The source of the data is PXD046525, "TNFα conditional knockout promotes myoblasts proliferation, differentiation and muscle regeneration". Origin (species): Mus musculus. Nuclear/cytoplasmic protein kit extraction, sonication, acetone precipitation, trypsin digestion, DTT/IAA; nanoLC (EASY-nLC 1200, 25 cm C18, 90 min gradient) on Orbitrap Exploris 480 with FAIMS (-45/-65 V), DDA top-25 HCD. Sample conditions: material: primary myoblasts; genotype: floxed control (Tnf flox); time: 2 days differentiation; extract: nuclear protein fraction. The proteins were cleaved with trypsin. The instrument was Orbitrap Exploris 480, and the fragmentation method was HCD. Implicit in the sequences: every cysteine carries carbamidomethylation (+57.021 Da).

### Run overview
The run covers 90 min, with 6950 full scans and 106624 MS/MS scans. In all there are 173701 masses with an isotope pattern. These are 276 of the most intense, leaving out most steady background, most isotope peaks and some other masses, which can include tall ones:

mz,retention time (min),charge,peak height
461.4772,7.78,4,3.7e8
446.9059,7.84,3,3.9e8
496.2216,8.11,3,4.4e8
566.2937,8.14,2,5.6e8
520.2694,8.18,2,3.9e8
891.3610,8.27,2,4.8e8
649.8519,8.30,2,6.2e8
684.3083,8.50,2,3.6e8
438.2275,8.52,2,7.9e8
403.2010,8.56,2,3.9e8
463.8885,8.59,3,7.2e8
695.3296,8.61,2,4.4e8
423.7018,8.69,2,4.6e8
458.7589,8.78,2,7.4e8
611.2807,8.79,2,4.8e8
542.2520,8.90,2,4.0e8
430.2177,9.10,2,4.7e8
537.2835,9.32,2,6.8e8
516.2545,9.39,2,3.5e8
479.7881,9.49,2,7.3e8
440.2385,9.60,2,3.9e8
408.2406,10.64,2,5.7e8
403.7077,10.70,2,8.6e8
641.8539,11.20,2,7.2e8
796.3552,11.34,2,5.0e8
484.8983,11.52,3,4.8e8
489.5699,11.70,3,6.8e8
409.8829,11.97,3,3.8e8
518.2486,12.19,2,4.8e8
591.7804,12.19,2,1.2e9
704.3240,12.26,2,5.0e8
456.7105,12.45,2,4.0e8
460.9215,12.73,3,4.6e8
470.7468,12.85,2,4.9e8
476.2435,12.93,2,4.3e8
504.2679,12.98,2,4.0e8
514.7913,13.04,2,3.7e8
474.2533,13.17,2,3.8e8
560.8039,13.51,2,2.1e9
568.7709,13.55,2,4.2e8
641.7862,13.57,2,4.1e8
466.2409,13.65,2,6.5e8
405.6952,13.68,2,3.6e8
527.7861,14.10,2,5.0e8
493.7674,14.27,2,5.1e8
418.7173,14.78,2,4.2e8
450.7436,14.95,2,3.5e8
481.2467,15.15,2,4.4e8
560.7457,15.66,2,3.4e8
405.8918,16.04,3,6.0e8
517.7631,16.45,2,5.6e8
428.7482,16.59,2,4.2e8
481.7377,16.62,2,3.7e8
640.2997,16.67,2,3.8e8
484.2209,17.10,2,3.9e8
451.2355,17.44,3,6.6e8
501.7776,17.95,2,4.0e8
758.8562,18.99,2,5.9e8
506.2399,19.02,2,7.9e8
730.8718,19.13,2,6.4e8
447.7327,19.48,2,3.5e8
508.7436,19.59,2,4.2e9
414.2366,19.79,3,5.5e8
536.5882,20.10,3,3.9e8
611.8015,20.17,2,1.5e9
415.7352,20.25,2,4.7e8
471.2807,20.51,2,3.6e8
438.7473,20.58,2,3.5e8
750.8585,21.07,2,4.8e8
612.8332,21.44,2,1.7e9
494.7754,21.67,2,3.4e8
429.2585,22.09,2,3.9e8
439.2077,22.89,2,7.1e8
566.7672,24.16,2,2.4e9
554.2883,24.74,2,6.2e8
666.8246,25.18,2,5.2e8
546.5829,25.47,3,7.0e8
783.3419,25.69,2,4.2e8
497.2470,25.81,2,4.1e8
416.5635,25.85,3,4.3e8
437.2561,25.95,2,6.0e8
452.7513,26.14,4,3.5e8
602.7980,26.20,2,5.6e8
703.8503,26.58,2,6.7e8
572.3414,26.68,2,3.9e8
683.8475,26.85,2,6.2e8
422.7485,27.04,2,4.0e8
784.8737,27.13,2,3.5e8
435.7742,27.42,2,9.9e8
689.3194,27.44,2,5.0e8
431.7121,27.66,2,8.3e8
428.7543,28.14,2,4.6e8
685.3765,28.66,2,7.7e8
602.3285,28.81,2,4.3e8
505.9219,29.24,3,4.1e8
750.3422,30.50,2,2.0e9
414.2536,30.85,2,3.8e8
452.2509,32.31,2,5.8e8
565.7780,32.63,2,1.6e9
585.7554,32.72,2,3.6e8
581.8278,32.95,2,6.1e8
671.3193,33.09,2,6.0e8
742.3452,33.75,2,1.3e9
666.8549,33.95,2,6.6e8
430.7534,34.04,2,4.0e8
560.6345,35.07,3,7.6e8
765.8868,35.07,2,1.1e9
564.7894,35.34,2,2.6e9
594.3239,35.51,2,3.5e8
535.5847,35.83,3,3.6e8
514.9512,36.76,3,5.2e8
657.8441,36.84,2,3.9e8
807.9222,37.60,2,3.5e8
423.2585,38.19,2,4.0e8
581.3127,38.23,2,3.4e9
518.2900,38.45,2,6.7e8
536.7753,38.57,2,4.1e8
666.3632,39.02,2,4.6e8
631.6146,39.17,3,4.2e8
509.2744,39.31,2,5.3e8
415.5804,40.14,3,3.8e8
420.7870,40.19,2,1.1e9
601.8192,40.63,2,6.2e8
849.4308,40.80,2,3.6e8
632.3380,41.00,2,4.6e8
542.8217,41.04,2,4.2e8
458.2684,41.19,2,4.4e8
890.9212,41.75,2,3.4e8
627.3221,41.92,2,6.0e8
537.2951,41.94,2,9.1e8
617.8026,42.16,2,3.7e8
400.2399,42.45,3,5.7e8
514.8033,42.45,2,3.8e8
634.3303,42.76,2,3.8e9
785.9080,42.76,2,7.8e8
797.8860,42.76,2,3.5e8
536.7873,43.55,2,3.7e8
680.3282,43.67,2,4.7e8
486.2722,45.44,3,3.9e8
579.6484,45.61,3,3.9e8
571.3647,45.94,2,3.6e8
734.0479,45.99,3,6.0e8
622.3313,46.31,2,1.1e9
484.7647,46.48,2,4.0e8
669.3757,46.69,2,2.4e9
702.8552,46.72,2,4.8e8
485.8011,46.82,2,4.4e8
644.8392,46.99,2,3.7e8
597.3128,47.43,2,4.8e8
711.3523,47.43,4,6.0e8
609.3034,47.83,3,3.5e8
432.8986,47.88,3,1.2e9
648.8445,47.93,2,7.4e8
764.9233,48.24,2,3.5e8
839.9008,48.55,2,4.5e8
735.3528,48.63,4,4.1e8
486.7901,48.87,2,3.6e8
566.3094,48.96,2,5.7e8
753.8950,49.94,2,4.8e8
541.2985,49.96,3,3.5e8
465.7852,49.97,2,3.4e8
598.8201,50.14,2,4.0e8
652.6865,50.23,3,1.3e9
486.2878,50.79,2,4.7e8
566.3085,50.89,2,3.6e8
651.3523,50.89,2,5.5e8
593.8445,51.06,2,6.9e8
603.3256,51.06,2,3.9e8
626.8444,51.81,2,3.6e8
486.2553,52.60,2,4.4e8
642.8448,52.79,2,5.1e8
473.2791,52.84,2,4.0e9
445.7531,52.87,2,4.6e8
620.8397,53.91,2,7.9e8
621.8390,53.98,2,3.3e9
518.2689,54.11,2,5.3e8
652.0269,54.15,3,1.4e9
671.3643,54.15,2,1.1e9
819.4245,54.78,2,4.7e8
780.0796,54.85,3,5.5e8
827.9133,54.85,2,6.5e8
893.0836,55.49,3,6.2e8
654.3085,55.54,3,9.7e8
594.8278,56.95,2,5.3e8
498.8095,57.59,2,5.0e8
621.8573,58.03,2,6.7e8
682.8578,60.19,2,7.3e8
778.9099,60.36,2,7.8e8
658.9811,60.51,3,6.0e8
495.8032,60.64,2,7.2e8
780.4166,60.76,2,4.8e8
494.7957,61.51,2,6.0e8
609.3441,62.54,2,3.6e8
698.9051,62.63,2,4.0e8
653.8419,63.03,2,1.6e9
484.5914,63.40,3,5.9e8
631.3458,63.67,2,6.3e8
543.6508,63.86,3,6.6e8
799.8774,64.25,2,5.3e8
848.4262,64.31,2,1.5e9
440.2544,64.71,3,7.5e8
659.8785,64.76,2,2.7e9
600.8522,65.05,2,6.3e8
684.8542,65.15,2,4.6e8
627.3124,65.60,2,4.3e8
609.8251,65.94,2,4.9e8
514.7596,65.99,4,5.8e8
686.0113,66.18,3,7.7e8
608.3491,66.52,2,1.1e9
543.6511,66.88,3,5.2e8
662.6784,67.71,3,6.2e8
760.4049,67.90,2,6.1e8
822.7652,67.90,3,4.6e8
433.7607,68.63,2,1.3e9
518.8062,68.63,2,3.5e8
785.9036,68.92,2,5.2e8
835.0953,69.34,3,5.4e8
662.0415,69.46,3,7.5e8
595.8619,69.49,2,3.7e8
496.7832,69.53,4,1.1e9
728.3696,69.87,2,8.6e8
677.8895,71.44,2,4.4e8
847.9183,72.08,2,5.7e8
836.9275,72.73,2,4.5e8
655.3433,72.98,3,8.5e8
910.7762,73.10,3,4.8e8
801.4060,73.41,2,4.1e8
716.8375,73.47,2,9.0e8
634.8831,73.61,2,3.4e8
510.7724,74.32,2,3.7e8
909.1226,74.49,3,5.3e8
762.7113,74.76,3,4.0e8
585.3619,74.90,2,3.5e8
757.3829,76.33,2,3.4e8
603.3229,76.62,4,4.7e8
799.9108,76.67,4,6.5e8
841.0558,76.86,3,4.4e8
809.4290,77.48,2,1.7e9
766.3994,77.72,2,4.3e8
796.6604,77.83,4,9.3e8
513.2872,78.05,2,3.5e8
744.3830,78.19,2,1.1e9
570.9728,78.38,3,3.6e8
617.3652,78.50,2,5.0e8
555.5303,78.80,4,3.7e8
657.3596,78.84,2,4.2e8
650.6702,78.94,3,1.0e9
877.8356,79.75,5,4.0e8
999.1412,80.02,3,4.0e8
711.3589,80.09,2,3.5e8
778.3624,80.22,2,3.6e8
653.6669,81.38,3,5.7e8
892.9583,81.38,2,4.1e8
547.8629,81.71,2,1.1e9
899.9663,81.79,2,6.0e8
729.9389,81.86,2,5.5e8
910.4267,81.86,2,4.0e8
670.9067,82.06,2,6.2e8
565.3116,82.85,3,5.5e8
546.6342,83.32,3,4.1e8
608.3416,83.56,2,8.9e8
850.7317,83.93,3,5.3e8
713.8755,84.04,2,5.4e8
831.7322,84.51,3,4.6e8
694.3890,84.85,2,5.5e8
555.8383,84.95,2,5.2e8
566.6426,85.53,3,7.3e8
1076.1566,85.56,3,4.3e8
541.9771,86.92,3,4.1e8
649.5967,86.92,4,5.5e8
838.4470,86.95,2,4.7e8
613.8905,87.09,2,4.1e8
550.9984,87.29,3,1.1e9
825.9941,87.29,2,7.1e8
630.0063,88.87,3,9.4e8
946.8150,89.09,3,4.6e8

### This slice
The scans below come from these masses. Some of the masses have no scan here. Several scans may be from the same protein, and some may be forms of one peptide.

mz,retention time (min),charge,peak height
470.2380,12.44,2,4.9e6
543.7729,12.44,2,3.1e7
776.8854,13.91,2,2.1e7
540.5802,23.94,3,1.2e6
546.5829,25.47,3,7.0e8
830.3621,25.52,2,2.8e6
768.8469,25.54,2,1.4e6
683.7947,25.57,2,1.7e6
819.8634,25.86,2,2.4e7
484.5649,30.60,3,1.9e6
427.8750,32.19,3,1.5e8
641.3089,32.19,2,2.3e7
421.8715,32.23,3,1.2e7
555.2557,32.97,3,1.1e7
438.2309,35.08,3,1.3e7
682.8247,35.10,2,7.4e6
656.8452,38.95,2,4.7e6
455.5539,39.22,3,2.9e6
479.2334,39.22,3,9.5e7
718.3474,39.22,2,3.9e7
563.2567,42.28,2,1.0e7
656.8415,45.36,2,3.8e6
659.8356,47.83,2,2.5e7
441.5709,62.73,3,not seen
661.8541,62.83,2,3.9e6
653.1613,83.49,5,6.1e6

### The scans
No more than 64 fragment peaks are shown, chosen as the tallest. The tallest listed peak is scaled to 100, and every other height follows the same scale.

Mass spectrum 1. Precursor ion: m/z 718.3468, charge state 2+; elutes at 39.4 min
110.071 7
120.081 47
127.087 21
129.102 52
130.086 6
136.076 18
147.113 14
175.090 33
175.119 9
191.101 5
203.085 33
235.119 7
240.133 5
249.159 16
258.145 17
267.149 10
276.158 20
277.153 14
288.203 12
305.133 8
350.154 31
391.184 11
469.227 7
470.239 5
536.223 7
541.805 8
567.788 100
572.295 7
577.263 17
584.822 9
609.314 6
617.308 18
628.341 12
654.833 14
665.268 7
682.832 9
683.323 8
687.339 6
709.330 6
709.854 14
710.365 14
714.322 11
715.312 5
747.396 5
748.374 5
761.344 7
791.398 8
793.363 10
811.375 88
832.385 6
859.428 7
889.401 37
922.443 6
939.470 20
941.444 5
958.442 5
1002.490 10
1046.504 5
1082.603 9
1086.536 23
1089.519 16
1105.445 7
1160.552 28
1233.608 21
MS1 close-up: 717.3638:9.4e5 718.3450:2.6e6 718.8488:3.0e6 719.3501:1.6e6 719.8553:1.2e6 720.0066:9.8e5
Plausible peptides:
1) AMFFKPHWDEK (confidence 0.99)
Protein: Serpin H1 (Serpinh1, P19324)
Peak assignments:
y1: 147.113
y2: 276.158
y3: 391.184
y4: 577.263
y5: 714.322
y6: 811.375
y7: 939.470
y7^2: 470.239
y8: 1086.536
y9: 1233.608
y9^2: 617.308
y10^2: 682.832
b2: 203.085
b3: 350.154
b7: 859.428
y1-H2O: 129.102
y1-NH3: 130.086
y2-H2O: 258.145
y6-H2O: 793.363
y7-NH3: 922.443
a2: 175.090
internal PH: 235.119
internal PHWD: 536.223
internal PHWDE: 665.268
Imm-H: 110.071
Imm-F: 120.081

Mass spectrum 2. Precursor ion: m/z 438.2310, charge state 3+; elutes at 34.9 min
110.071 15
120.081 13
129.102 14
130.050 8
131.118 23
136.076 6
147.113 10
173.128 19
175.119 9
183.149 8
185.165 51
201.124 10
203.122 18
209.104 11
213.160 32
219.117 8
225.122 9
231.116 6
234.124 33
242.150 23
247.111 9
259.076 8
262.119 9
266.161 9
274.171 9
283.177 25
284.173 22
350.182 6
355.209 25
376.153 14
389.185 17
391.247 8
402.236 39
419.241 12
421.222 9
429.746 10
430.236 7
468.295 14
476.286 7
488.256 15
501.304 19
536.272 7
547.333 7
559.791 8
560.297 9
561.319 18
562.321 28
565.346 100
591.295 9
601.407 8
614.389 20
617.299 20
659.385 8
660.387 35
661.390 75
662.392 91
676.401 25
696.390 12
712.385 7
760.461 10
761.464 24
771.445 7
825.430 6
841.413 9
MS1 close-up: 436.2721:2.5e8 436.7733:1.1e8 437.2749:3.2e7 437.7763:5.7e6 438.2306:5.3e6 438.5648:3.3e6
Plausible peptides:
1) LQM(ox)VEMPLAHK (confidence 0.99)
Protein: Serpin H1 (Serpinh1, P19324)
Peak assignments:
y1: 147.113
y2: 284.173
y3: 355.209
y4: 468.295
y5: 565.346
y5^2: 283.177
y6: 696.390
y7: 825.430
y9^2: 536.272
b2: 242.150
b3: 389.185
b4: 488.256
b5: 617.299
y1-H2O: 129.102
y2-H2O: 266.161
y10-H2O^2: 591.295
b2-NH3: 225.122
internal M(ox)VE: 376.153
internal PLAH: 419.241
Imm-H: 110.071

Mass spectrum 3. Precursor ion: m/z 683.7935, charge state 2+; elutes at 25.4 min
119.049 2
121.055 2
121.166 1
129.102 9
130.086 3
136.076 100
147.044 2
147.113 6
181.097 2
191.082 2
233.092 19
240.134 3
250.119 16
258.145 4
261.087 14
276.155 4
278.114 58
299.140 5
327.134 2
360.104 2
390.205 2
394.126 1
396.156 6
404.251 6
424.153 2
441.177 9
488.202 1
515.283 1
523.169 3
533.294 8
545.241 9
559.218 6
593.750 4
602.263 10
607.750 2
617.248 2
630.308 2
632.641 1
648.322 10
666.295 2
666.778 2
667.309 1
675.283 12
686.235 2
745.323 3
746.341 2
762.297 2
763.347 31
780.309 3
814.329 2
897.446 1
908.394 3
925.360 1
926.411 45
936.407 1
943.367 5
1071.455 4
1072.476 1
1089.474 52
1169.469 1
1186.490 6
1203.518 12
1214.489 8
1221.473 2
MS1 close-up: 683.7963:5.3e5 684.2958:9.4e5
Plausible peptides:
1) YNYYDDEKEK (confidence 0.99)
Protein: Serpin H1 (Serpinh1, P19324)
Peak assignments:
y1: 147.113
y2: 276.155
y3: 404.251
y4: 533.294
y5: 648.322
y6: 763.347
y7: 926.411
y8: 1089.474
y8^2: 545.241
y9: 1203.518
y9^2: 602.263
b2: 278.114
b3: 441.177
y1-H2O: 129.102
y1-NH3: 130.086
y2-H2O: 258.145
y4-H2O: 515.283
y5-H2O: 630.308
y7-H2O: 908.394
y8-H2O: 1071.455
y9-NH3: 1186.490
y9-NH3^2: 593.750
b2-NH3: 261.087
b3-NH3: 424.153
a2: 250.119
prec-NH3^2: 675.283
internal YY-CO: 299.140
internal YY: 327.134
internal DDE: 360.104
internal YDD: 394.126
internal DDEK: 488.202
internal YDDE: 523.169
Imm-Y: 136.076

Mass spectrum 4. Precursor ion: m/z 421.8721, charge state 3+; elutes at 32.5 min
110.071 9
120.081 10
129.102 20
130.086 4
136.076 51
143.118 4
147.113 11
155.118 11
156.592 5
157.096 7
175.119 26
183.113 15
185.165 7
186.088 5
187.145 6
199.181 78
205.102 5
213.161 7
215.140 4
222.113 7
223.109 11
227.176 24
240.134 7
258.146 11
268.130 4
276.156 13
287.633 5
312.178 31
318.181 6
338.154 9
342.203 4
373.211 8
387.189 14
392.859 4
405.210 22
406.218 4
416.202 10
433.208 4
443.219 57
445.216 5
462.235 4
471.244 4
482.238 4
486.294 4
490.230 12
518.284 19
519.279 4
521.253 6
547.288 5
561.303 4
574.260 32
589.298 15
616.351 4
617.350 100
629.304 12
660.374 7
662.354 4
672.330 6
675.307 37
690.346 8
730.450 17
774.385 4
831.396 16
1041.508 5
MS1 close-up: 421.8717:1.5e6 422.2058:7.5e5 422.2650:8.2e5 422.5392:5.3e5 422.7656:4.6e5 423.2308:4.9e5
Plausible peptides:
1) SYT(-h2o)VGVTMMHR (confidence 0.55)
2) S(-h2o)YTVGVTMMHR (confidence 0.30)
The fragments leave the site open.
Protein: Serpin H1 (Serpinh1, P19324)
Peak assignments (best match):
y1: 175.119
y2: 312.178
y2^2: 156.592
y3: 443.219
y3^2: 222.113
y4: 574.260
y4^2: 287.633
y5: 675.307
y5^2: 338.154
y7: 831.396
y7^2: 416.202
y10^3: 392.859
b4: 433.208
b5: 490.230
b6: 589.298
b7: 690.346
b7-H2O: 672.330
a2: 223.109
a5: 462.235
a6: 561.303
a7: 662.354
internal VG-CO: 129.102
internal T(-h2o)V-CO: 155.118
internal VG: 157.096
internal T(-h2o)V: 183.113
internal T(-h2o)VG: 240.134
internal GVT: 258.146
Imm-H: 110.071
Imm-Y: 136.076

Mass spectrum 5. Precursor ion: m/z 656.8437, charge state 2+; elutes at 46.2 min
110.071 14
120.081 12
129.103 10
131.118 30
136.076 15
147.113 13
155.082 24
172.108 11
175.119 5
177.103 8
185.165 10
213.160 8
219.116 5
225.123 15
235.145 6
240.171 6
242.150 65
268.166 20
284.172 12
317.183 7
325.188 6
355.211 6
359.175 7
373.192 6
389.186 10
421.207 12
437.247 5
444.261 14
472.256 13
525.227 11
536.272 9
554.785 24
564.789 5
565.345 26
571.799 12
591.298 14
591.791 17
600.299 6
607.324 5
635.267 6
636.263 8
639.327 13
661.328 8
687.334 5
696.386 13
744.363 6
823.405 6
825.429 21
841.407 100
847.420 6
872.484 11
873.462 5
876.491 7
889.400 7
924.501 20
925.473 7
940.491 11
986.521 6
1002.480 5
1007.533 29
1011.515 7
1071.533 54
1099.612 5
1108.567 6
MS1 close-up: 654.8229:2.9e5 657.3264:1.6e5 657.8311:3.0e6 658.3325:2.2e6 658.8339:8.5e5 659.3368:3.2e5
The same neutral mass as scan 2, in a different charge state, but 11 min later. The peaks in common include scan 2's b3, y1, y2, y3, y5, y6, y7 and y9^2.
Plausible peptides:
1) LQM(ox)VEMPLAHK (confidence 0.98)
Protein: Serpin H1 (Serpinh1, P19324)
Peak assignments:
y1: 147.113
y2: 284.172
y3: 355.211
y5: 565.345
y6: 696.386
y7: 825.429
y8: 924.501
y9: 1071.533
y9^2: 536.272
y10^2: 600.299
b2: 242.150
b3: 389.186
y1-H2O: 129.103
y9-CH4SO: 1007.533
y10-H2O^2: 591.298
y10-NH3^2: 591.791
b2-NH3: 225.123
b3-CH4SO: 325.188
Imm-H: 110.071

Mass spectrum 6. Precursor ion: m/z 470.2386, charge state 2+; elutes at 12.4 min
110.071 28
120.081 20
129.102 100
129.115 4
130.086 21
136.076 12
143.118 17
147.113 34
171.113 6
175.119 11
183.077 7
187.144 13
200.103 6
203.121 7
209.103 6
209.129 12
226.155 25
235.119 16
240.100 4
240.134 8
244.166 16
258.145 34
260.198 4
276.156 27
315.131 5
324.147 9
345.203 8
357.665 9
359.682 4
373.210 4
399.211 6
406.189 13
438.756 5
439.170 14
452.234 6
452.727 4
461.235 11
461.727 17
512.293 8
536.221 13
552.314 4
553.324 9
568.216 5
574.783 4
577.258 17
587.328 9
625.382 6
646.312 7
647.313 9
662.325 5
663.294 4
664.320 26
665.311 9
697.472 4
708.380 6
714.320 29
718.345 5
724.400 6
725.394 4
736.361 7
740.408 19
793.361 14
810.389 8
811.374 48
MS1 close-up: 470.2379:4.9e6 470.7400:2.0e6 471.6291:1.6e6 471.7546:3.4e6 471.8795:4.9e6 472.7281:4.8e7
Against scan 1, the neutral mass is about 496.22 Da lighter. The peaks in common include scan 1's y1, y2, y4, y5 and y6.
Plausible peptides:
1) KPHWDEK (confidence 0.95)
Protein: Serpin H1 (Serpinh1, P19324)
Peak assignments:
y1: 147.113
y2: 276.156
y4: 577.258
y5: 714.320
y5^2: 357.665
y6: 811.374
y6^2: 406.189
b2: 226.155
b5: 664.320
b6: 793.361
y1-H2O: 129.102
y1-NH3: 130.086
y2-H2O: 258.145
b2-NH3: 209.129
b3-H2O: 345.203
b5-H2O: 646.312
b5-NH3^2: 324.147
prec-H2O^2: 461.235
prec-NH3^2: 461.727
internal PH: 235.119
internal HWD: 439.170
internal HWDE: 568.216
Imm-H: 110.071

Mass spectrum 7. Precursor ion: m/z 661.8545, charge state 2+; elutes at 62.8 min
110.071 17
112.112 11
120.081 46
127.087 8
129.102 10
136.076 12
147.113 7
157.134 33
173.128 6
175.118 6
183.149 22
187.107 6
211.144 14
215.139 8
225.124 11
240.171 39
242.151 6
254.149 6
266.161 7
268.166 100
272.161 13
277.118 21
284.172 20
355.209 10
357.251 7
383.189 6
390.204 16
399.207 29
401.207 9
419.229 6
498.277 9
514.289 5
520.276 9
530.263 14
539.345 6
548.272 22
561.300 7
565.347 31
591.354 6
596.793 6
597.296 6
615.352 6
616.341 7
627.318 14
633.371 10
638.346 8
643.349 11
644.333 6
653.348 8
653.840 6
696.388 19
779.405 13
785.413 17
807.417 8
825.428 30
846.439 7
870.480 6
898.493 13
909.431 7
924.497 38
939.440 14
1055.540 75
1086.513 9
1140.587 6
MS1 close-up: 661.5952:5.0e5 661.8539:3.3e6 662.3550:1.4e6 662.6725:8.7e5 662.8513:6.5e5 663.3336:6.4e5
Compared with scan 5, this peptide measures about 10.02 Da heavier. Recurring here: that scan's y1, y2, y3, y5, y6, y7 and y8. Shifted by that mass: that scan's b3 to 399.207.
Plausible peptides:
1) (+26)-LQMVEMPLAHK (confidence 0.90)
Protein: Serpin H1 (Serpinh1, P19324)
Peak assignments:
y1: 147.113
y2: 284.172
y3: 355.209
y5: 565.347
y6: 696.388
y7: 825.428
y8: 924.497
y9: 1055.540
b2: 268.166
b3: 399.207
b4: 498.277
b5: 627.318
y1-H2O: 129.102
y2-H2O: 266.161
y7-H2O: 807.417
a1: 112.112
a2: 240.171
internal PL-CO: 183.149
internal PL: 211.144
Imm-H: 110.071

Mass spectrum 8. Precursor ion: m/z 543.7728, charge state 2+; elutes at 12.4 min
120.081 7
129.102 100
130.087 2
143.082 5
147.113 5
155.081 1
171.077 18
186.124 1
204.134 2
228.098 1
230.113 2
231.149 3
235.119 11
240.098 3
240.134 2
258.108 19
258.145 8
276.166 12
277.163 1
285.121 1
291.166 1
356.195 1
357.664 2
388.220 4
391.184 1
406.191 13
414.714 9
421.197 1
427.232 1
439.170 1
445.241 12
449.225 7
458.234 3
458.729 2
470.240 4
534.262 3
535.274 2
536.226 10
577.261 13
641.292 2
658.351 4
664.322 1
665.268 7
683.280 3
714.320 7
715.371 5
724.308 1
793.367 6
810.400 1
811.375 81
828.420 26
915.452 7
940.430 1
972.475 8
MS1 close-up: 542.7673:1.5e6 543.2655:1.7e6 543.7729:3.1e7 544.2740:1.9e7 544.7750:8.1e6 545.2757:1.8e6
Relative to scan 6, this peptide measures about 147.07 Da heavier. The two peak together, so the shorter may have broken off the longer in the ion source. Shared peaks include that scan's y1, y4, y5 and y5^2. Shifted by that mass: that scan's b5 to 811.375 (b6 here), b6 to 940.430 (b7 here).
Plausible peptides:
1) FKPHWDEK (confidence 0.99)
Protein: Serpin H1 (Serpinh1, P19324)
Peak assignments:
y1: 147.113
y3: 391.184
y4: 577.261
y5: 714.320
y5^2: 357.664
y7^2: 470.240
b2: 276.166
b6: 811.375
b6^2: 406.191
b7: 940.430
y1-H2O: 129.102
y1-NH3: 130.087
y2-H2O: 258.145
b3-NH3: 356.195
b6-H2O: 793.367
internal PHW: 421.197
internal HWD: 439.170
internal PHWD: 536.226
internal PHWDE: 665.268
Imm-F: 120.081

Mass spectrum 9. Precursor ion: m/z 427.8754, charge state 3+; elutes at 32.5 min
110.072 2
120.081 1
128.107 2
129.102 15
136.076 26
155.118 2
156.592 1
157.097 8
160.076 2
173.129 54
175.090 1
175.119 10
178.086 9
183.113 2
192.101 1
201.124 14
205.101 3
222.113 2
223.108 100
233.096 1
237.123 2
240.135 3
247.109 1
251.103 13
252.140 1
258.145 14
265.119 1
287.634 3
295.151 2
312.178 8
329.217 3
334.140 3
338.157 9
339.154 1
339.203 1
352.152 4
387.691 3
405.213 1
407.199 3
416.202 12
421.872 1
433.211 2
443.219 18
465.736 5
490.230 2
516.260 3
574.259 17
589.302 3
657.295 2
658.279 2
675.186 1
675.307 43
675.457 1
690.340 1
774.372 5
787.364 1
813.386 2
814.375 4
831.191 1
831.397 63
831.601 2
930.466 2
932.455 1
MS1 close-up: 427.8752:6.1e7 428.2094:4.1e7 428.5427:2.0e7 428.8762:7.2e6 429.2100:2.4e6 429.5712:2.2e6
Plausible peptides:
1) SYTVGVTMMHR (confidence 0.99)
Protein: Serpin H1 (Serpinh1, P19324)
Peak assignments:
y1: 175.119
y2: 312.178
y2^2: 156.592
y3: 443.219
y3^2: 222.113
y4: 574.259
y4^2: 287.634
y5: 675.307
y5^2: 338.157
y6: 774.372
y6^2: 387.691
y7: 831.397
y7^2: 416.202
y8: 930.466
y8^2: 465.736
y9^2: 516.260
b2: 251.103
b3: 352.152
y2-NH3: 295.151
y5-H2O: 657.295
y5-NH3: 658.279
y7-H2O: 813.386
y7-NH3: 814.375
y7-H2O^2: 407.199
b3-H2O: 334.140
b4-H2O: 433.211
b5-H2O: 490.230
b6-H2O: 589.302
b7-H2O: 690.340
a2: 223.108
prec-H2O^3: 421.872
internal VG-CO: 129.102
internal VG: 157.097
internal TV-CO: 173.129
internal TV-H2O: 183.113
internal TV: 201.124
internal TM-CO: 205.101
internal TM: 233.096
internal YT-CO: 237.123
internal TVG-H2O: 240.135
internal YT-H2O: 247.109
internal TVG: 258.145
internal YT: 265.119
Imm-H: 110.072
Imm-Y: 136.076

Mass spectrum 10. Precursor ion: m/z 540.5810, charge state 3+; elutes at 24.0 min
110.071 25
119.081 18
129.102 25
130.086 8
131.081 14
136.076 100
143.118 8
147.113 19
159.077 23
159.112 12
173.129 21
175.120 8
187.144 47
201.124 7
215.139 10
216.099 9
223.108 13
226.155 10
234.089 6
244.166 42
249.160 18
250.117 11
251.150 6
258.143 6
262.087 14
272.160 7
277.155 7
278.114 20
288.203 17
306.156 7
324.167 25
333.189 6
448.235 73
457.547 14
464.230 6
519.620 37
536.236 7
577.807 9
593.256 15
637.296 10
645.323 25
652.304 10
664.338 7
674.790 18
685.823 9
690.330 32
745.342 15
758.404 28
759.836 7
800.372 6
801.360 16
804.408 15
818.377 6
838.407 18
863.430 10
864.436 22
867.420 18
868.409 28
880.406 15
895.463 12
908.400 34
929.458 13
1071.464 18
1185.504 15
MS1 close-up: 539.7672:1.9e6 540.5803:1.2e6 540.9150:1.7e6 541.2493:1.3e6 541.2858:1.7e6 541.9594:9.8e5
Plausible peptides:
1) TGLYNYYDDEKE(-h2o)K (confidence 0.30)
2) TGLYNYYD(-h2o)DEKEK (confidence 0.25)
3) TGLYNYYDD(-h2o)EKEK (confidence 0.25)
4) TGLYNYYDDE(-h2o)KEK (confidence 0.05)
The fragments leave the site open.
Protein: Serpin H1 (Serpinh1, P19324)
Peak assignments (best match):
y1: 147.113
y2: 258.143
y6: 745.342
y7: 908.400
y8: 1071.464
y8^2: 536.236
y9: 1185.504
y9^2: 593.256
y10^2: 674.790
y12^2: 759.836
b2: 159.077
b3: 272.160
y1-H2O: 129.102
y1-NH3: 130.086
a2: 131.081
a3: 244.166
Imm-Y: 136.076

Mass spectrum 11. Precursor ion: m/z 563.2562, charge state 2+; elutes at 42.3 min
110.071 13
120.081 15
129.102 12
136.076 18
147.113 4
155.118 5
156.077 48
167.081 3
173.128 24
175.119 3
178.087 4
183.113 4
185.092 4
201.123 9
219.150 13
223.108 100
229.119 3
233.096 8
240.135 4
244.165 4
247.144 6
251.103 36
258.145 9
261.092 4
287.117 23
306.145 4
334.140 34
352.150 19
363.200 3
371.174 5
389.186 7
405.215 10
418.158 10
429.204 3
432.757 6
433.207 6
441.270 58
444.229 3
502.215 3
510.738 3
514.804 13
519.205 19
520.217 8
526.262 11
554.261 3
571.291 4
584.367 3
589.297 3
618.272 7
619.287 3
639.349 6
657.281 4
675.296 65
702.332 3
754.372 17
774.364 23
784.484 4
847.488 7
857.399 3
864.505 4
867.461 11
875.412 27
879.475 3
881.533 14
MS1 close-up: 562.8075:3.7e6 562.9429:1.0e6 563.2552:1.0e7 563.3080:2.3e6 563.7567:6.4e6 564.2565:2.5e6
Compared with scan 9, this peptide measures about 156.11 Da lighter. Recurring here: that scan's b2 and b3. Moved by the same mass: that scan's y2 to 156.077 (y1 here), y3 to 287.117 (y2 here), y4 to 418.158 (y3 here), y5 to 519.205 (y4 here), y6 to 618.272 (y5 here).
Plausible peptides:
1) SYTVGVTMMH (confidence 0.99)
Protein: Serpin H1 (Serpinh1, P19324)
Peak assignments:
y1: 156.077
y2: 287.117
y3: 418.158
y4: 519.205
y5: 618.272
y6: 675.296
y7: 774.364
y8: 875.412
b2: 251.103
b3: 352.150
y6-H2O: 657.281
y8-H2O: 857.399
y8-H2O^2: 429.204
y9-H2O^2: 510.738
b3-H2O: 334.140
b4-H2O: 433.207
b6-H2O: 589.297
a2: 223.108
internal TV-CO: 173.128
internal TV-H2O: 183.113
internal TV: 201.123
internal TM: 233.096
internal TVG-H2O: 240.135
internal TVG: 258.145
internal GVTM: 389.186
Imm-H: 110.071
Imm-Y: 136.076

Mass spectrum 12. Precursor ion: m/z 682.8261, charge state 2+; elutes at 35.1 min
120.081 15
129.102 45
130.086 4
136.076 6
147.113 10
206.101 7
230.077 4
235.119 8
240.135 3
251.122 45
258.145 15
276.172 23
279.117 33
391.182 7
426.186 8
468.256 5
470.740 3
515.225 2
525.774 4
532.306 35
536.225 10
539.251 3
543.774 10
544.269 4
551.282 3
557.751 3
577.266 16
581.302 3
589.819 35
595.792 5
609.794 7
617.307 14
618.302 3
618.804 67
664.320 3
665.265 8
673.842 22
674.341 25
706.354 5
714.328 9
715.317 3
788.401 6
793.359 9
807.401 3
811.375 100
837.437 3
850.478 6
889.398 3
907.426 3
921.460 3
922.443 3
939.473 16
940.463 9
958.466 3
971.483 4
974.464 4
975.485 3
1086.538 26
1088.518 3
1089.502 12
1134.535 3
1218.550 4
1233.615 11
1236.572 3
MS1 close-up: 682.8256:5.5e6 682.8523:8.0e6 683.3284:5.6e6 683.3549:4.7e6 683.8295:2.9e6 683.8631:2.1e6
Compared with scan 1, this peptide measures about 71.04 Da lighter. Shared peaks include scan 1's y3, y4, y5, y6, y7, y8, y9 and y9^2. Moved by the same mass: that scan's b3 to 279.117 (b2 here), b7 to 788.401 (b6 here).
Plausible peptides:
1) MFFKPHWDEK (confidence 0.99)
Protein: Serpin H1 (Serpinh1, P19324)
Peak assignments:
y1: 147.113
y3: 391.182
y4: 577.266
y5: 714.328
y6: 811.375
y7: 939.473
y8: 1086.538
y8^2: 543.774
y9: 1233.615
y9^2: 617.307
b2: 279.117
b3: 426.186
b6: 788.401
b7: 974.464
b8: 1089.502
b9: 1218.550
y1-H2O: 129.102
y1-NH3: 130.086
y2-H2O: 258.145
y6-H2O: 793.359
y7-H2O: 921.460
y7-NH3: 922.443
a2: 251.122
internal PH: 235.119
internal FK: 276.172
internal PHWD: 536.225
Imm-F: 120.081

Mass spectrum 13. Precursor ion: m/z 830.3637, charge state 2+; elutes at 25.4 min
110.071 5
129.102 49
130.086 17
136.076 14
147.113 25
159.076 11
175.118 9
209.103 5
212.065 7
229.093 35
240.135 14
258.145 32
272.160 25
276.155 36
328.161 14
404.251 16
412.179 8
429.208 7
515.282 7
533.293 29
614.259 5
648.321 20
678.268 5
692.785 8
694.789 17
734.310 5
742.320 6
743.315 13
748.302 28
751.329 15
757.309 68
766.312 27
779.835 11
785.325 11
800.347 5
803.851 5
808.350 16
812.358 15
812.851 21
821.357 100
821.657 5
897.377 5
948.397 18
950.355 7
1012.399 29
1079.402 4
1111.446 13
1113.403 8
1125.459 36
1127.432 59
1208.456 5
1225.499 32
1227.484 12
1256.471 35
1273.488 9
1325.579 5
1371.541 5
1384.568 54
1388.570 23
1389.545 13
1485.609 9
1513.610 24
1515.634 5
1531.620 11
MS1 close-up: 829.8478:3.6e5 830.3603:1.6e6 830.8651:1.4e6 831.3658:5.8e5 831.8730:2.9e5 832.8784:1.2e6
Compared with scan 3, this peptide measures about 293.14 Da heavier. Shared peaks include scan 3's y1, y2, y3, y4 and y5.
Plausible peptides:
1) TGLYNYYDDEKEK + a sodium ion in place of a proton (+21.982 Da) (site open) (confidence 0.90)
Protein: Serpin H1 (Serpinh1, P19324)
Peak assignments:
y1: 147.113
y2: 276.155
y3: 404.251
y4: 533.293
y5: 648.321
y6: 785.325
y7: 948.397
y8: 1111.446
y9: 1225.499
y10: 1388.570
y10^2: 694.789
y11^2: 751.329
y12^2: 779.835
b2: 159.076
b3: 272.160
b8: 1012.399
b9: 1127.432
b10: 1256.471
b11: 1384.568
b11^2: 692.785
b12: 1513.610
b12^2: 757.309
y1-H2O: 129.102
y1-NH3: 130.086
y2-H2O: 258.145
y4-H2O: 515.282
y10-NH3: 1371.541
y11-H2O^2: 742.320
b12-H2O^2: 748.302
a12: 1485.609
prec-H2O^2: 821.357
Imm-Y: 136.076

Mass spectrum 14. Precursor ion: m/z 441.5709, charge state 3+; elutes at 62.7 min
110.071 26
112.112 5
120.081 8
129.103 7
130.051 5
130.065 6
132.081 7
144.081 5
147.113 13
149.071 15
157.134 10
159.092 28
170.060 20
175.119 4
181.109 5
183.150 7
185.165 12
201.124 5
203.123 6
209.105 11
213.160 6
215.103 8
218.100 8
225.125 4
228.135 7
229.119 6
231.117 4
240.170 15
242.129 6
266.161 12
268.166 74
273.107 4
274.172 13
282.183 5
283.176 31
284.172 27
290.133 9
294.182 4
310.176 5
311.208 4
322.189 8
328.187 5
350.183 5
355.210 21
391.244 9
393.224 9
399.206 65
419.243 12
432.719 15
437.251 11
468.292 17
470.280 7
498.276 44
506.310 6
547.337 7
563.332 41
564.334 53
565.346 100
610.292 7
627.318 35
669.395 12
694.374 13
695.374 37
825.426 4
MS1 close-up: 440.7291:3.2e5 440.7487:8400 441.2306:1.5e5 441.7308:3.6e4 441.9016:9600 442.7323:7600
Same neutral mass as scan 7, in a different charge state and at about the same time. The peaks in common include scan 7's b3, b4, b5, y1, y2, y3, y5 and y7.
Plausible peptides:
1) (+26)-LQMVEMPLAHK (confidence 0.90)
Protein: Serpin H1 (Serpinh1, P19324)
Peak assignments:
y1: 147.113
y2: 284.172
y3: 355.210
y4: 468.292
y5: 565.346
y5^2: 283.176
y7: 825.426
b2: 268.166
b3: 399.206
b4: 498.276
b5: 627.318
y1-H2O: 129.103
y2-H2O: 266.161
b5-NH3: 610.292
a1: 112.112
a2: 240.170
a4: 470.280
internal AH-CO: 181.109
internal VE-CO: 201.124
internal MV-CO: 203.123
internal AH: 209.105
internal VE: 229.119
internal MV: 231.117
internal PLA: 282.183
internal LAH: 322.189
internal PLAH: 419.243
Imm-H: 110.071

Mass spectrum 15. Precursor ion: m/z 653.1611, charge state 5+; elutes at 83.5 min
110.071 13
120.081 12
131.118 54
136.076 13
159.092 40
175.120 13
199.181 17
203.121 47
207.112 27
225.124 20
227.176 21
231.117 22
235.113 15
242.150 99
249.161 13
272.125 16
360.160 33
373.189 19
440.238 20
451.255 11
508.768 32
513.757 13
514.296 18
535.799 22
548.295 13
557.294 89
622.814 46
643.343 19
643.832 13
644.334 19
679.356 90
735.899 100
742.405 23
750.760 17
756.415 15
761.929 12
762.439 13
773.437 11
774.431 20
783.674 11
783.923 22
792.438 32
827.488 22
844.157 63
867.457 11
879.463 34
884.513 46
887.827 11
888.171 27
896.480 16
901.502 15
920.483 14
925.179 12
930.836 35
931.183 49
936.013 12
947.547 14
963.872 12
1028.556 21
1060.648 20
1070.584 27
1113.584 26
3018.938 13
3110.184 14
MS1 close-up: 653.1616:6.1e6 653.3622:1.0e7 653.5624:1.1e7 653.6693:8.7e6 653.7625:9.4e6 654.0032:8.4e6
Plausible peptides:
1) LQMVEMPLAHKLSSLIILMPHHVEPLER (confidence 0.99)
Protein: Serpin H1 (Serpinh1, P19324)
Peak assignments:
y1: 175.120
y4: 514.296
y5: 643.343
y6: 742.405
y7: 879.463
y7^2: 440.238
y8^2: 508.768
y9: 1113.584
y9^2: 557.294
y10^2: 622.814
y11^2: 679.356
y12^2: 735.899
y13^2: 792.438
y16^2: 936.013
y22^3: 844.157
y23^3: 887.827
y24^3: 930.836
y25^3: 963.872
b2: 242.150
b3: 373.189
b16^2: 896.480
y9-H2O^2: 548.295
y13-NH3^2: 783.923
b2-NH3: 225.124
internal LI-CO: 199.181
internal MV-CO: 203.121
internal LI: 227.176
internal MV: 231.117
internal MVE: 360.160
Imm-H: 110.071

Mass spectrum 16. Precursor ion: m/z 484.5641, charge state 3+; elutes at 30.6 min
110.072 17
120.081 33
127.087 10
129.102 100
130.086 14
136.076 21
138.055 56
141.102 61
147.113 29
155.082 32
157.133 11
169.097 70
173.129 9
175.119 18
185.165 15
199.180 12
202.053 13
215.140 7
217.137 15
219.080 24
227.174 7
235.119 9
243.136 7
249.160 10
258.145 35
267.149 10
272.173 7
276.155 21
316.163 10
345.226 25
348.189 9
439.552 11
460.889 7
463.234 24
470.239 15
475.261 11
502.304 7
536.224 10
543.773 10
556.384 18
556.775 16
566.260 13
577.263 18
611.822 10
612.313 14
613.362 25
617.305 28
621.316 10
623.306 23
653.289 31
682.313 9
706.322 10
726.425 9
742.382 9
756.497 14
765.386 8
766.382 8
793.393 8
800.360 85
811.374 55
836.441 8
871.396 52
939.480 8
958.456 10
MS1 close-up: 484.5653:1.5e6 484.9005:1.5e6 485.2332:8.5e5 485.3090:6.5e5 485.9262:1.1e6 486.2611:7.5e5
Compared with scan 1, the neutral mass is about 15.99 Da heavier. The peaks in common include scan 1's y1, y2, y4, y6, y7^2 and y9^2. Moved by the same mass: scan 1's b2 to 219.080.
Plausible peptides:
1) AM(ox)FFKPHWDEK (confidence 0.99)
Protein: Serpin H1 (Serpinh1, P19324)
Peak assignments:
y1: 147.113
y2: 276.155
y4: 577.263
y6: 811.374
y7^2: 470.239
y8^2: 543.773
y9^2: 617.305
y10^3: 460.889
b2: 219.080
b10^2: 653.289
y1-H2O: 129.102
y1-NH3: 130.086
y2-H2O: 258.145
y10-NH3^2: 682.313
b2-CH4SO: 155.082
b5-H2O: 623.306
prec-CH4SO^3: 463.234
internal PHWD: 536.224
Imm-H: 110.072
Imm-F: 120.081

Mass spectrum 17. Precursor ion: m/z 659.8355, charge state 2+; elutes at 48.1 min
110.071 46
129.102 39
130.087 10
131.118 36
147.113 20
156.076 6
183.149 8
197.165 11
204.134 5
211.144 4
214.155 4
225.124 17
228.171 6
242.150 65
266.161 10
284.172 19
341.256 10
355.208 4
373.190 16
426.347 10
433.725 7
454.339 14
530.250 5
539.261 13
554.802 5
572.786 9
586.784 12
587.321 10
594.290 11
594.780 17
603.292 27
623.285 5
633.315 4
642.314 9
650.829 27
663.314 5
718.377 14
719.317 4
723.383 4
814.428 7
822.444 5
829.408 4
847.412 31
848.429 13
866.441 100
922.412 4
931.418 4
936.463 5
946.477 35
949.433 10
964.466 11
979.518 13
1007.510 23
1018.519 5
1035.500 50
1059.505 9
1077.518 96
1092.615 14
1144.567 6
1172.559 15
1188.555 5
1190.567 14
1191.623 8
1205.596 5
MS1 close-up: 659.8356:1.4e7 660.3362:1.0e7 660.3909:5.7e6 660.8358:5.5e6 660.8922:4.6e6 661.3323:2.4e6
Relative to scan 14, this peptide measures about 4.03 Da lighter. Shared peaks include scan 14's y1, y2 and y3. Moved by the same mass: scan 14's b5 to 623.285.
Plausible peptides:
1) LQMVEMPLAHK plus a sodium ion in place of a proton (+21.982 Da), site not determined (confidence 0.90)
Protein: Serpin H1 (Serpinh1, P19324)
Peak assignments:
y1: 147.113
y2: 284.172
y3: 355.208
y7: 847.412
y8: 946.477
y9: 1077.518
y9^2: 539.261
y10: 1205.596
y10^2: 603.292
b2: 242.150
b3: 373.190
b5: 623.285
b8: 964.466
b9: 1035.500
b10: 1172.559
b10^2: 586.784
y1-H2O: 129.102
y1-NH3: 130.087
y2-H2O: 266.161
y7-H2O: 829.408
y9-H2O: 1059.505
y10-NH3: 1188.555
y10-H2O^2: 594.290
y10-NH3^2: 594.780
b2-NH3: 225.124
a2: 214.155
a8: 936.463
a9: 1007.510
a10: 1144.567
prec-H2O^2: 650.829
internal PL-CO: 183.149
internal PL: 211.144
Imm-H: 110.071

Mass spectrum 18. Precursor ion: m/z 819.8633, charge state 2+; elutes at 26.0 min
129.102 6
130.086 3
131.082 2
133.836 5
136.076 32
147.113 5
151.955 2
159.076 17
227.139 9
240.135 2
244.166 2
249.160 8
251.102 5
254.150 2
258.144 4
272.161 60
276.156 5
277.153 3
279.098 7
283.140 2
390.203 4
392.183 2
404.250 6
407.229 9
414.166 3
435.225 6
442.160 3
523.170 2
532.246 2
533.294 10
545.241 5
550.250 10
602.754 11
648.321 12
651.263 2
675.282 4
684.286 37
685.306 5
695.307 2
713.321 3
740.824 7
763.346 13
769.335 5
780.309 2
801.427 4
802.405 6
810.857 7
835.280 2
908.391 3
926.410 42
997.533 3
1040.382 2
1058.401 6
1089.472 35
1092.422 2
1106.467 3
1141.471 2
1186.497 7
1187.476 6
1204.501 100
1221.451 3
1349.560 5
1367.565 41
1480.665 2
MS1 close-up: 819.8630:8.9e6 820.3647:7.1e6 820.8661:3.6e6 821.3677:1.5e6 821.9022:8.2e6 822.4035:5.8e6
Compared with scan 13, the neutral mass is about 21.00 Da lighter. Shared peaks include that scan's b2, b3, y1, y2, y3, y4 and y5. Shifted by that mass, divided by the ion's charge: scan 13's y9 to 1204.501, y10 to 1367.565, y10^2 to 684.286, y11^2 to 740.824, y12^2 to 769.335.
Plausible peptides:
1) TGLYN(deam)YYDDEKEK (confidence 0.99)
Protein: Serpin H1 (Serpinh1, P19324)
Peak assignments:
y1: 147.113
y2: 276.156
y3: 404.250
y4: 533.294
y5: 648.321
y6: 763.346
y7: 926.410
y8: 1089.472
y8^2: 545.241
y9: 1204.501
y9^2: 602.754
y10: 1367.565
y10^2: 684.286
y11^2: 740.824
y12^2: 769.335
b2: 159.076
b3: 272.161
b4: 435.225
b5: 550.250
b6: 713.321
y1-H2O: 129.102
y1-NH3: 130.086
y2-H2O: 258.144
y9-H2O: 1186.497
y9-NH3: 1187.476
y10-H2O: 1349.560
y10-H2O^2: 675.282
b3-H2O: 254.150
b6-H2O: 695.307
a2: 131.082
a3: 244.166
a4: 407.229
prec-H2O^2: 810.857
internal LY-CO: 249.160
internal YN(deam)-CO: 251.102
internal LY: 277.153
internal YN(deam): 279.098
internal LYN(deam): 392.183
internal YN(deam)Y: 442.160
internal YDDE: 523.170
Imm-Y: 136.076

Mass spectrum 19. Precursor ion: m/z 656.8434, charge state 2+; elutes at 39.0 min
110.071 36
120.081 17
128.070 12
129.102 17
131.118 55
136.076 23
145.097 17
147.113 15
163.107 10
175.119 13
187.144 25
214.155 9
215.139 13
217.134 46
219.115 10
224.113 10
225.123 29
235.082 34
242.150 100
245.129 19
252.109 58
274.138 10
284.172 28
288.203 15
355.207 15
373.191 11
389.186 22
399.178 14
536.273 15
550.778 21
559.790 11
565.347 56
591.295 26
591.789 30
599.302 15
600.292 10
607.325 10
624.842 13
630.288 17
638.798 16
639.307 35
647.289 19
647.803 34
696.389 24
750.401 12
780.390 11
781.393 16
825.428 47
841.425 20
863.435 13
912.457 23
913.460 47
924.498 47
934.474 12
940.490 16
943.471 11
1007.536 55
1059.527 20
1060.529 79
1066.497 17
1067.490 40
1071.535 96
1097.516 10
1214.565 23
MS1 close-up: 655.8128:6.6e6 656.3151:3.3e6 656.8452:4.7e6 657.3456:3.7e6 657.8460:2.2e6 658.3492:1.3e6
The same precursor as scan 5, but 7 min earlier. Shared peaks include that scan's y2, y3, y5, y6, y7, y8, y9 and y9^2.
Plausible peptides:
1) LQM(ox)VEMPLAHK (confidence 0.99)
Protein: Serpin H1 (Serpinh1, P19324)
Peak assignments:
y1: 147.113
y2: 284.172
y3: 355.207
y5: 565.347
y6: 696.389
y7: 825.428
y8: 924.498
y9: 1071.535
y9^2: 536.273
b2: 242.150
b3: 389.186
y1-H2O: 129.102
y9-CH4SO: 1007.536
y10-H2O^2: 591.295
y10-NH3^2: 591.789
b2-NH3: 225.123
b7-CH4SO: 781.393
a2: 214.155
prec-CH4SO^2: 624.842
Imm-H: 110.071

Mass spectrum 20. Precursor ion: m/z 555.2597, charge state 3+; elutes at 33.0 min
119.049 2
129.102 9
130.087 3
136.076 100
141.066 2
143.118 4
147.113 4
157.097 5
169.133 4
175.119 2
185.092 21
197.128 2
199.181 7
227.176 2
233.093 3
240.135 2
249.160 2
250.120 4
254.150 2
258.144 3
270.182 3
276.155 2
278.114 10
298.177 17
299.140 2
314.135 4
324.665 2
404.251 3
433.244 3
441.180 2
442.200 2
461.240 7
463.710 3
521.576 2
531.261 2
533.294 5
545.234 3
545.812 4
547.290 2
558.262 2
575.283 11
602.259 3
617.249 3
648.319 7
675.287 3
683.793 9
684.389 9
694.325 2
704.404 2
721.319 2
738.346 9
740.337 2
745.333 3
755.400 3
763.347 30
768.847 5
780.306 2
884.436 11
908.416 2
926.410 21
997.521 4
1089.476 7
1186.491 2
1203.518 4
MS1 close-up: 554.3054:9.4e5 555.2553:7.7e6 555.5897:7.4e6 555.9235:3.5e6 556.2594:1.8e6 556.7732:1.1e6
Compared with scan 13, this peptide measures about 4.04 Da heavier. Recurring here: scan 13's y1, y2, y3, y4 and y5.
Plausible peptides:
1) (+26)-TGLYNYYDDEKEK (confidence 0.85)
Protein: Serpin H1 (Serpinh1, P19324)
Peak assignments:
y1: 147.113
y2: 276.155
y3: 404.251
y4: 533.294
y5: 648.319
y5^2: 324.665
y6: 763.347
y7: 926.410
y7^2: 463.710
y8: 1089.476
y9: 1203.518
y9^2: 602.259
y10^2: 683.793
y11^2: 740.337
y12^2: 768.847
b2: 185.092
b3: 298.177
b4: 461.240
b5: 575.283
b6: 738.346
y1-H2O: 129.102
y1-NH3: 130.087
y2-H2O: 258.144
y6-H2O: 745.333
y9-NH3: 1186.491
y10-NH3^2: 675.287
b5-NH3: 558.262
b6-NH3: 721.319
a2: 157.097
a3: 270.182
a4: 433.244
a5: 547.290
internal YN-CO: 250.120
internal YN: 278.114
internal YNY: 441.180
Imm-Y: 136.076

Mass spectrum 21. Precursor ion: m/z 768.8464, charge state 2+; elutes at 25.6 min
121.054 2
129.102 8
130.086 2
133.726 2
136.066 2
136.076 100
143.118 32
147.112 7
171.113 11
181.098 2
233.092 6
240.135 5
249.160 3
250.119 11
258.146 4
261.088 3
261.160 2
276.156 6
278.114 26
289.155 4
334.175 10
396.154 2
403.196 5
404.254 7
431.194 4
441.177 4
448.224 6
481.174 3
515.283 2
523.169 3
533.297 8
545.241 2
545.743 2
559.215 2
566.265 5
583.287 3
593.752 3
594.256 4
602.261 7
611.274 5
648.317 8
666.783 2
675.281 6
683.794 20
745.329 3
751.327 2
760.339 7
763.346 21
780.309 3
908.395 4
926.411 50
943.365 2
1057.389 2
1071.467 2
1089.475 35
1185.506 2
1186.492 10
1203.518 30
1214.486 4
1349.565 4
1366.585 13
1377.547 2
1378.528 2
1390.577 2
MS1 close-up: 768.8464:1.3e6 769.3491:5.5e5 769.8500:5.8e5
Compared with scan 3, this peptide measures about 170.11 Da heavier. Shared peaks include scan 3's y4, y5, y6, y7, y8, y8^2, y9 and y9^2. Shifted by that mass: scan 3's b2 to 448.224 (b4 here), b3 to 611.274 (b5 here).
Plausible peptides:
1) GLYNYYDDEKEK (confidence 0.99)
Protein: Serpin H1 (Serpinh1, P19324)
Peak assignments:
y1: 147.112
y2: 276.156
y3: 404.254
y4: 533.297
y5: 648.317
y6: 763.346
y7: 926.411
y8: 1089.475
y8^2: 545.241
y9: 1203.518
y9^2: 602.261
y10: 1366.585
y10^2: 683.794
b2: 171.113
b3: 334.175
b4: 448.224
b5: 611.274
b11: 1390.577
y1-H2O: 129.102
y1-NH3: 130.086
y2-H2O: 258.146
y4-H2O: 515.283
y6-H2O: 745.329
y7-H2O: 908.395
y8-H2O: 1071.467
y9-H2O: 1185.506
y9-NH3: 1186.492
y9-NH3^2: 593.752
y10-NH3: 1349.565
y10-NH3^2: 675.281
b4-NH3: 431.194
b5-NH3: 594.256
a2: 143.118
a5: 583.287
prec-NH3^2: 760.339
internal YN-CO: 250.119
internal YN: 278.114
internal YNY: 441.177
internal YDDE: 523.169
Imm-Y: 136.076
y8^2 M+1: 545.743

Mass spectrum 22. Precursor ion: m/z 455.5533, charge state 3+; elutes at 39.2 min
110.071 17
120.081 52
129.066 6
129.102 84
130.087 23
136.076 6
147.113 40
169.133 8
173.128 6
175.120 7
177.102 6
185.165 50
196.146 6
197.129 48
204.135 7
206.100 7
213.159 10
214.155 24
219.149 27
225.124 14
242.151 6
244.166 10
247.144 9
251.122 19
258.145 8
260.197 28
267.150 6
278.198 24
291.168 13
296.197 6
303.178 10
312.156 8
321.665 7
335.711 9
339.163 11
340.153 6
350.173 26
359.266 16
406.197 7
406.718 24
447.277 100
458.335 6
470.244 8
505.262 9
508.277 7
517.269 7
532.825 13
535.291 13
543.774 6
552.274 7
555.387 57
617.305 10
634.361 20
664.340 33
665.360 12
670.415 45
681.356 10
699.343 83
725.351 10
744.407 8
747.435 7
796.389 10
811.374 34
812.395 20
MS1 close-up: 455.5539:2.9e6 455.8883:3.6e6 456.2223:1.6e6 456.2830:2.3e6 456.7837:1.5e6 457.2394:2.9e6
Same neutral mass as scan 12, in a different charge state, but 4 min later. Shared peaks include that scan's y1, y6, y8^2 and y9^2.
Plausible peptides:
1) MFFKPHWDEK (confidence 0.85)
Protein: Serpin H1 (Serpinh1, P19324)
Peak assignments:
y1: 147.113
y6: 811.374
y6^2: 406.197
y7^2: 470.244
y8^2: 543.774
y9^2: 617.305
y1-H2O: 129.102
y1-NH3: 130.087
y2-H2O: 258.145
a2: 251.122
Imm-H: 110.071
Imm-F: 120.081

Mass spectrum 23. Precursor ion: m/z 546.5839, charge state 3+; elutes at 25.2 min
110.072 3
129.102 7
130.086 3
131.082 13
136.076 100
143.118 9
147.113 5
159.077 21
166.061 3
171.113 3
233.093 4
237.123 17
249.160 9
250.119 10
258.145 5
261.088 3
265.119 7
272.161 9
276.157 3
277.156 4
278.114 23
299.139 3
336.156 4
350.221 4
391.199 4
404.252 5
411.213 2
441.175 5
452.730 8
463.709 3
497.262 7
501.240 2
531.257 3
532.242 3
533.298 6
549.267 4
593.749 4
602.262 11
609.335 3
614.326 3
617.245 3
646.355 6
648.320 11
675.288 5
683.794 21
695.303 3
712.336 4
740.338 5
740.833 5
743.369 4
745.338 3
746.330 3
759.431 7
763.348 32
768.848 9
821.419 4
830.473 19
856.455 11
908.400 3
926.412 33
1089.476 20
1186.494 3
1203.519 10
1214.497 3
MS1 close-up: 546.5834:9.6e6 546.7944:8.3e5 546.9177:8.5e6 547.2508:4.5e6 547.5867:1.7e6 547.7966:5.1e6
Compared with scan 18, this peptide measures about 0.98 Da lighter. The peaks in common include that scan's y1, y2, y3, y4, y5, y6, y7 and y8. Shifted by that mass, divided by the ion's charge: that scan's b5 to 549.267, b6 to 712.336, y9 to 1203.519, y9^2 to 602.262, y10^2 to 683.794.
Plausible peptides:
1) TGLYNYYDDEKEK (confidence 0.99)
Protein: Serpin H1 (Serpinh1, P19324)
Peak assignments:
y1: 147.113
y2: 276.157
y3: 404.252
y4: 533.298
y5: 648.320
y6: 763.348
y7: 926.412
y7^2: 463.709
y8: 1089.476
y9: 1203.519
y9^2: 602.262
y10^2: 683.794
y11^2: 740.338
y12^2: 768.848
b2: 159.077
b3: 272.161
b5: 549.267
b6: 712.336
y1-H2O: 129.102
y1-NH3: 130.086
y2-H2O: 258.145
y6-H2O: 745.338
y7-H2O: 908.400
y9-NH3: 1186.494
y9-NH3^2: 593.749
y10-NH3^2: 675.288
b5-H2O: 531.257
b5-NH3: 532.242
b6-NH3: 695.303
a2: 131.082
internal GL-CO: 143.118
internal GL: 171.113
internal LY-CO: 249.160
internal YN-CO: 250.119
internal LY: 277.156
internal YN: 278.114
internal LYN: 391.199
internal YNY: 441.175
Imm-Y: 136.076
y11^2 M+1: 740.833
Probable co-eluting peptide: VHIEIGPDGR/2 at m/z 546.79, with b3 350.221, y5 501.240, y6 614.326, y7 743.369, y8 856.455

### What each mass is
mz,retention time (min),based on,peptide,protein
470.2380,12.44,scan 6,KPHWDEK,Serpinh1
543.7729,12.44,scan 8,FKPHWDEK,Serpinh1
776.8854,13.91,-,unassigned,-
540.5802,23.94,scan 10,TGLYNYYDDEKE(-h2o)K (site uncertain),Serpinh1
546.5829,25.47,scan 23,TGLYNYYDDEKEK,Serpinh1
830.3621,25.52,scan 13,TGLYNYYDDEKEK with a sodium ion in place of a proton (+21.982 Da) (unlocalised),Serpinh1
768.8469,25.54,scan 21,GLYNYYDDEKEK,Serpinh1
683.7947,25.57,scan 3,YNYYDDEKEK,Serpinh1
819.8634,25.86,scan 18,TGLYN(deam)YYDDEKEK,Serpinh1
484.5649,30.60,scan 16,AM(ox)FFKPHWDEK,Serpinh1
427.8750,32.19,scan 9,SYTVGVTMMHR,Serpinh1
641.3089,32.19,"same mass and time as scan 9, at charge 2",SYTVGVTMMHR,Serpinh1
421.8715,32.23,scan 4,SYT(-h2o)VGVTMMHR (site uncertain),Serpinh1
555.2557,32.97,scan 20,(+26)-TGLYNYYDDEKEK,Serpinh1
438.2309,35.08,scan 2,LQM(ox)VEMPLAHK,Serpinh1
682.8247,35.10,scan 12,MFFKPHWDEK,Serpinh1
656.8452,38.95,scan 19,LQM(ox)VEMPLAHK,Serpinh1
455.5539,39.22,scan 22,MFFKPHWDEK,Serpinh1
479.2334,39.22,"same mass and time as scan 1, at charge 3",AMFFKPHWDEK,Serpinh1
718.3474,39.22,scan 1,AMFFKPHWDEK,Serpinh1
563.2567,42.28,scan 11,SYTVGVTMMH,Serpinh1
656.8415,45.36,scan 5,LQM(ox)VEMPLAHK,Serpinh1
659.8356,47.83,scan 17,LQMVEMPLAHK with a sodium ion in place of a proton (+21.982 Da) (unlocalised),Serpinh1
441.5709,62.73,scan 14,(+26)-LQMVEMPLAHK,Serpinh1
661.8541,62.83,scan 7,(+26)-LQMVEMPLAHK,Serpinh1
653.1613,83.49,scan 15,LQMVEMPLAHKLSSLIILMPHHVEPLER,Serpinh1

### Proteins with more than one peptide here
- Scans 1, 2, 3, 4, 5, 6, 7, 8, 9, 10, 11, 12, 13, 14, 15, 16, 17, 18, 19, 20, 21, 22 and 23: 11 peptides of Serpin H1 (Serpinh1, P19324). These scans cover residues 202-212 and 228-279 of its 417 residues.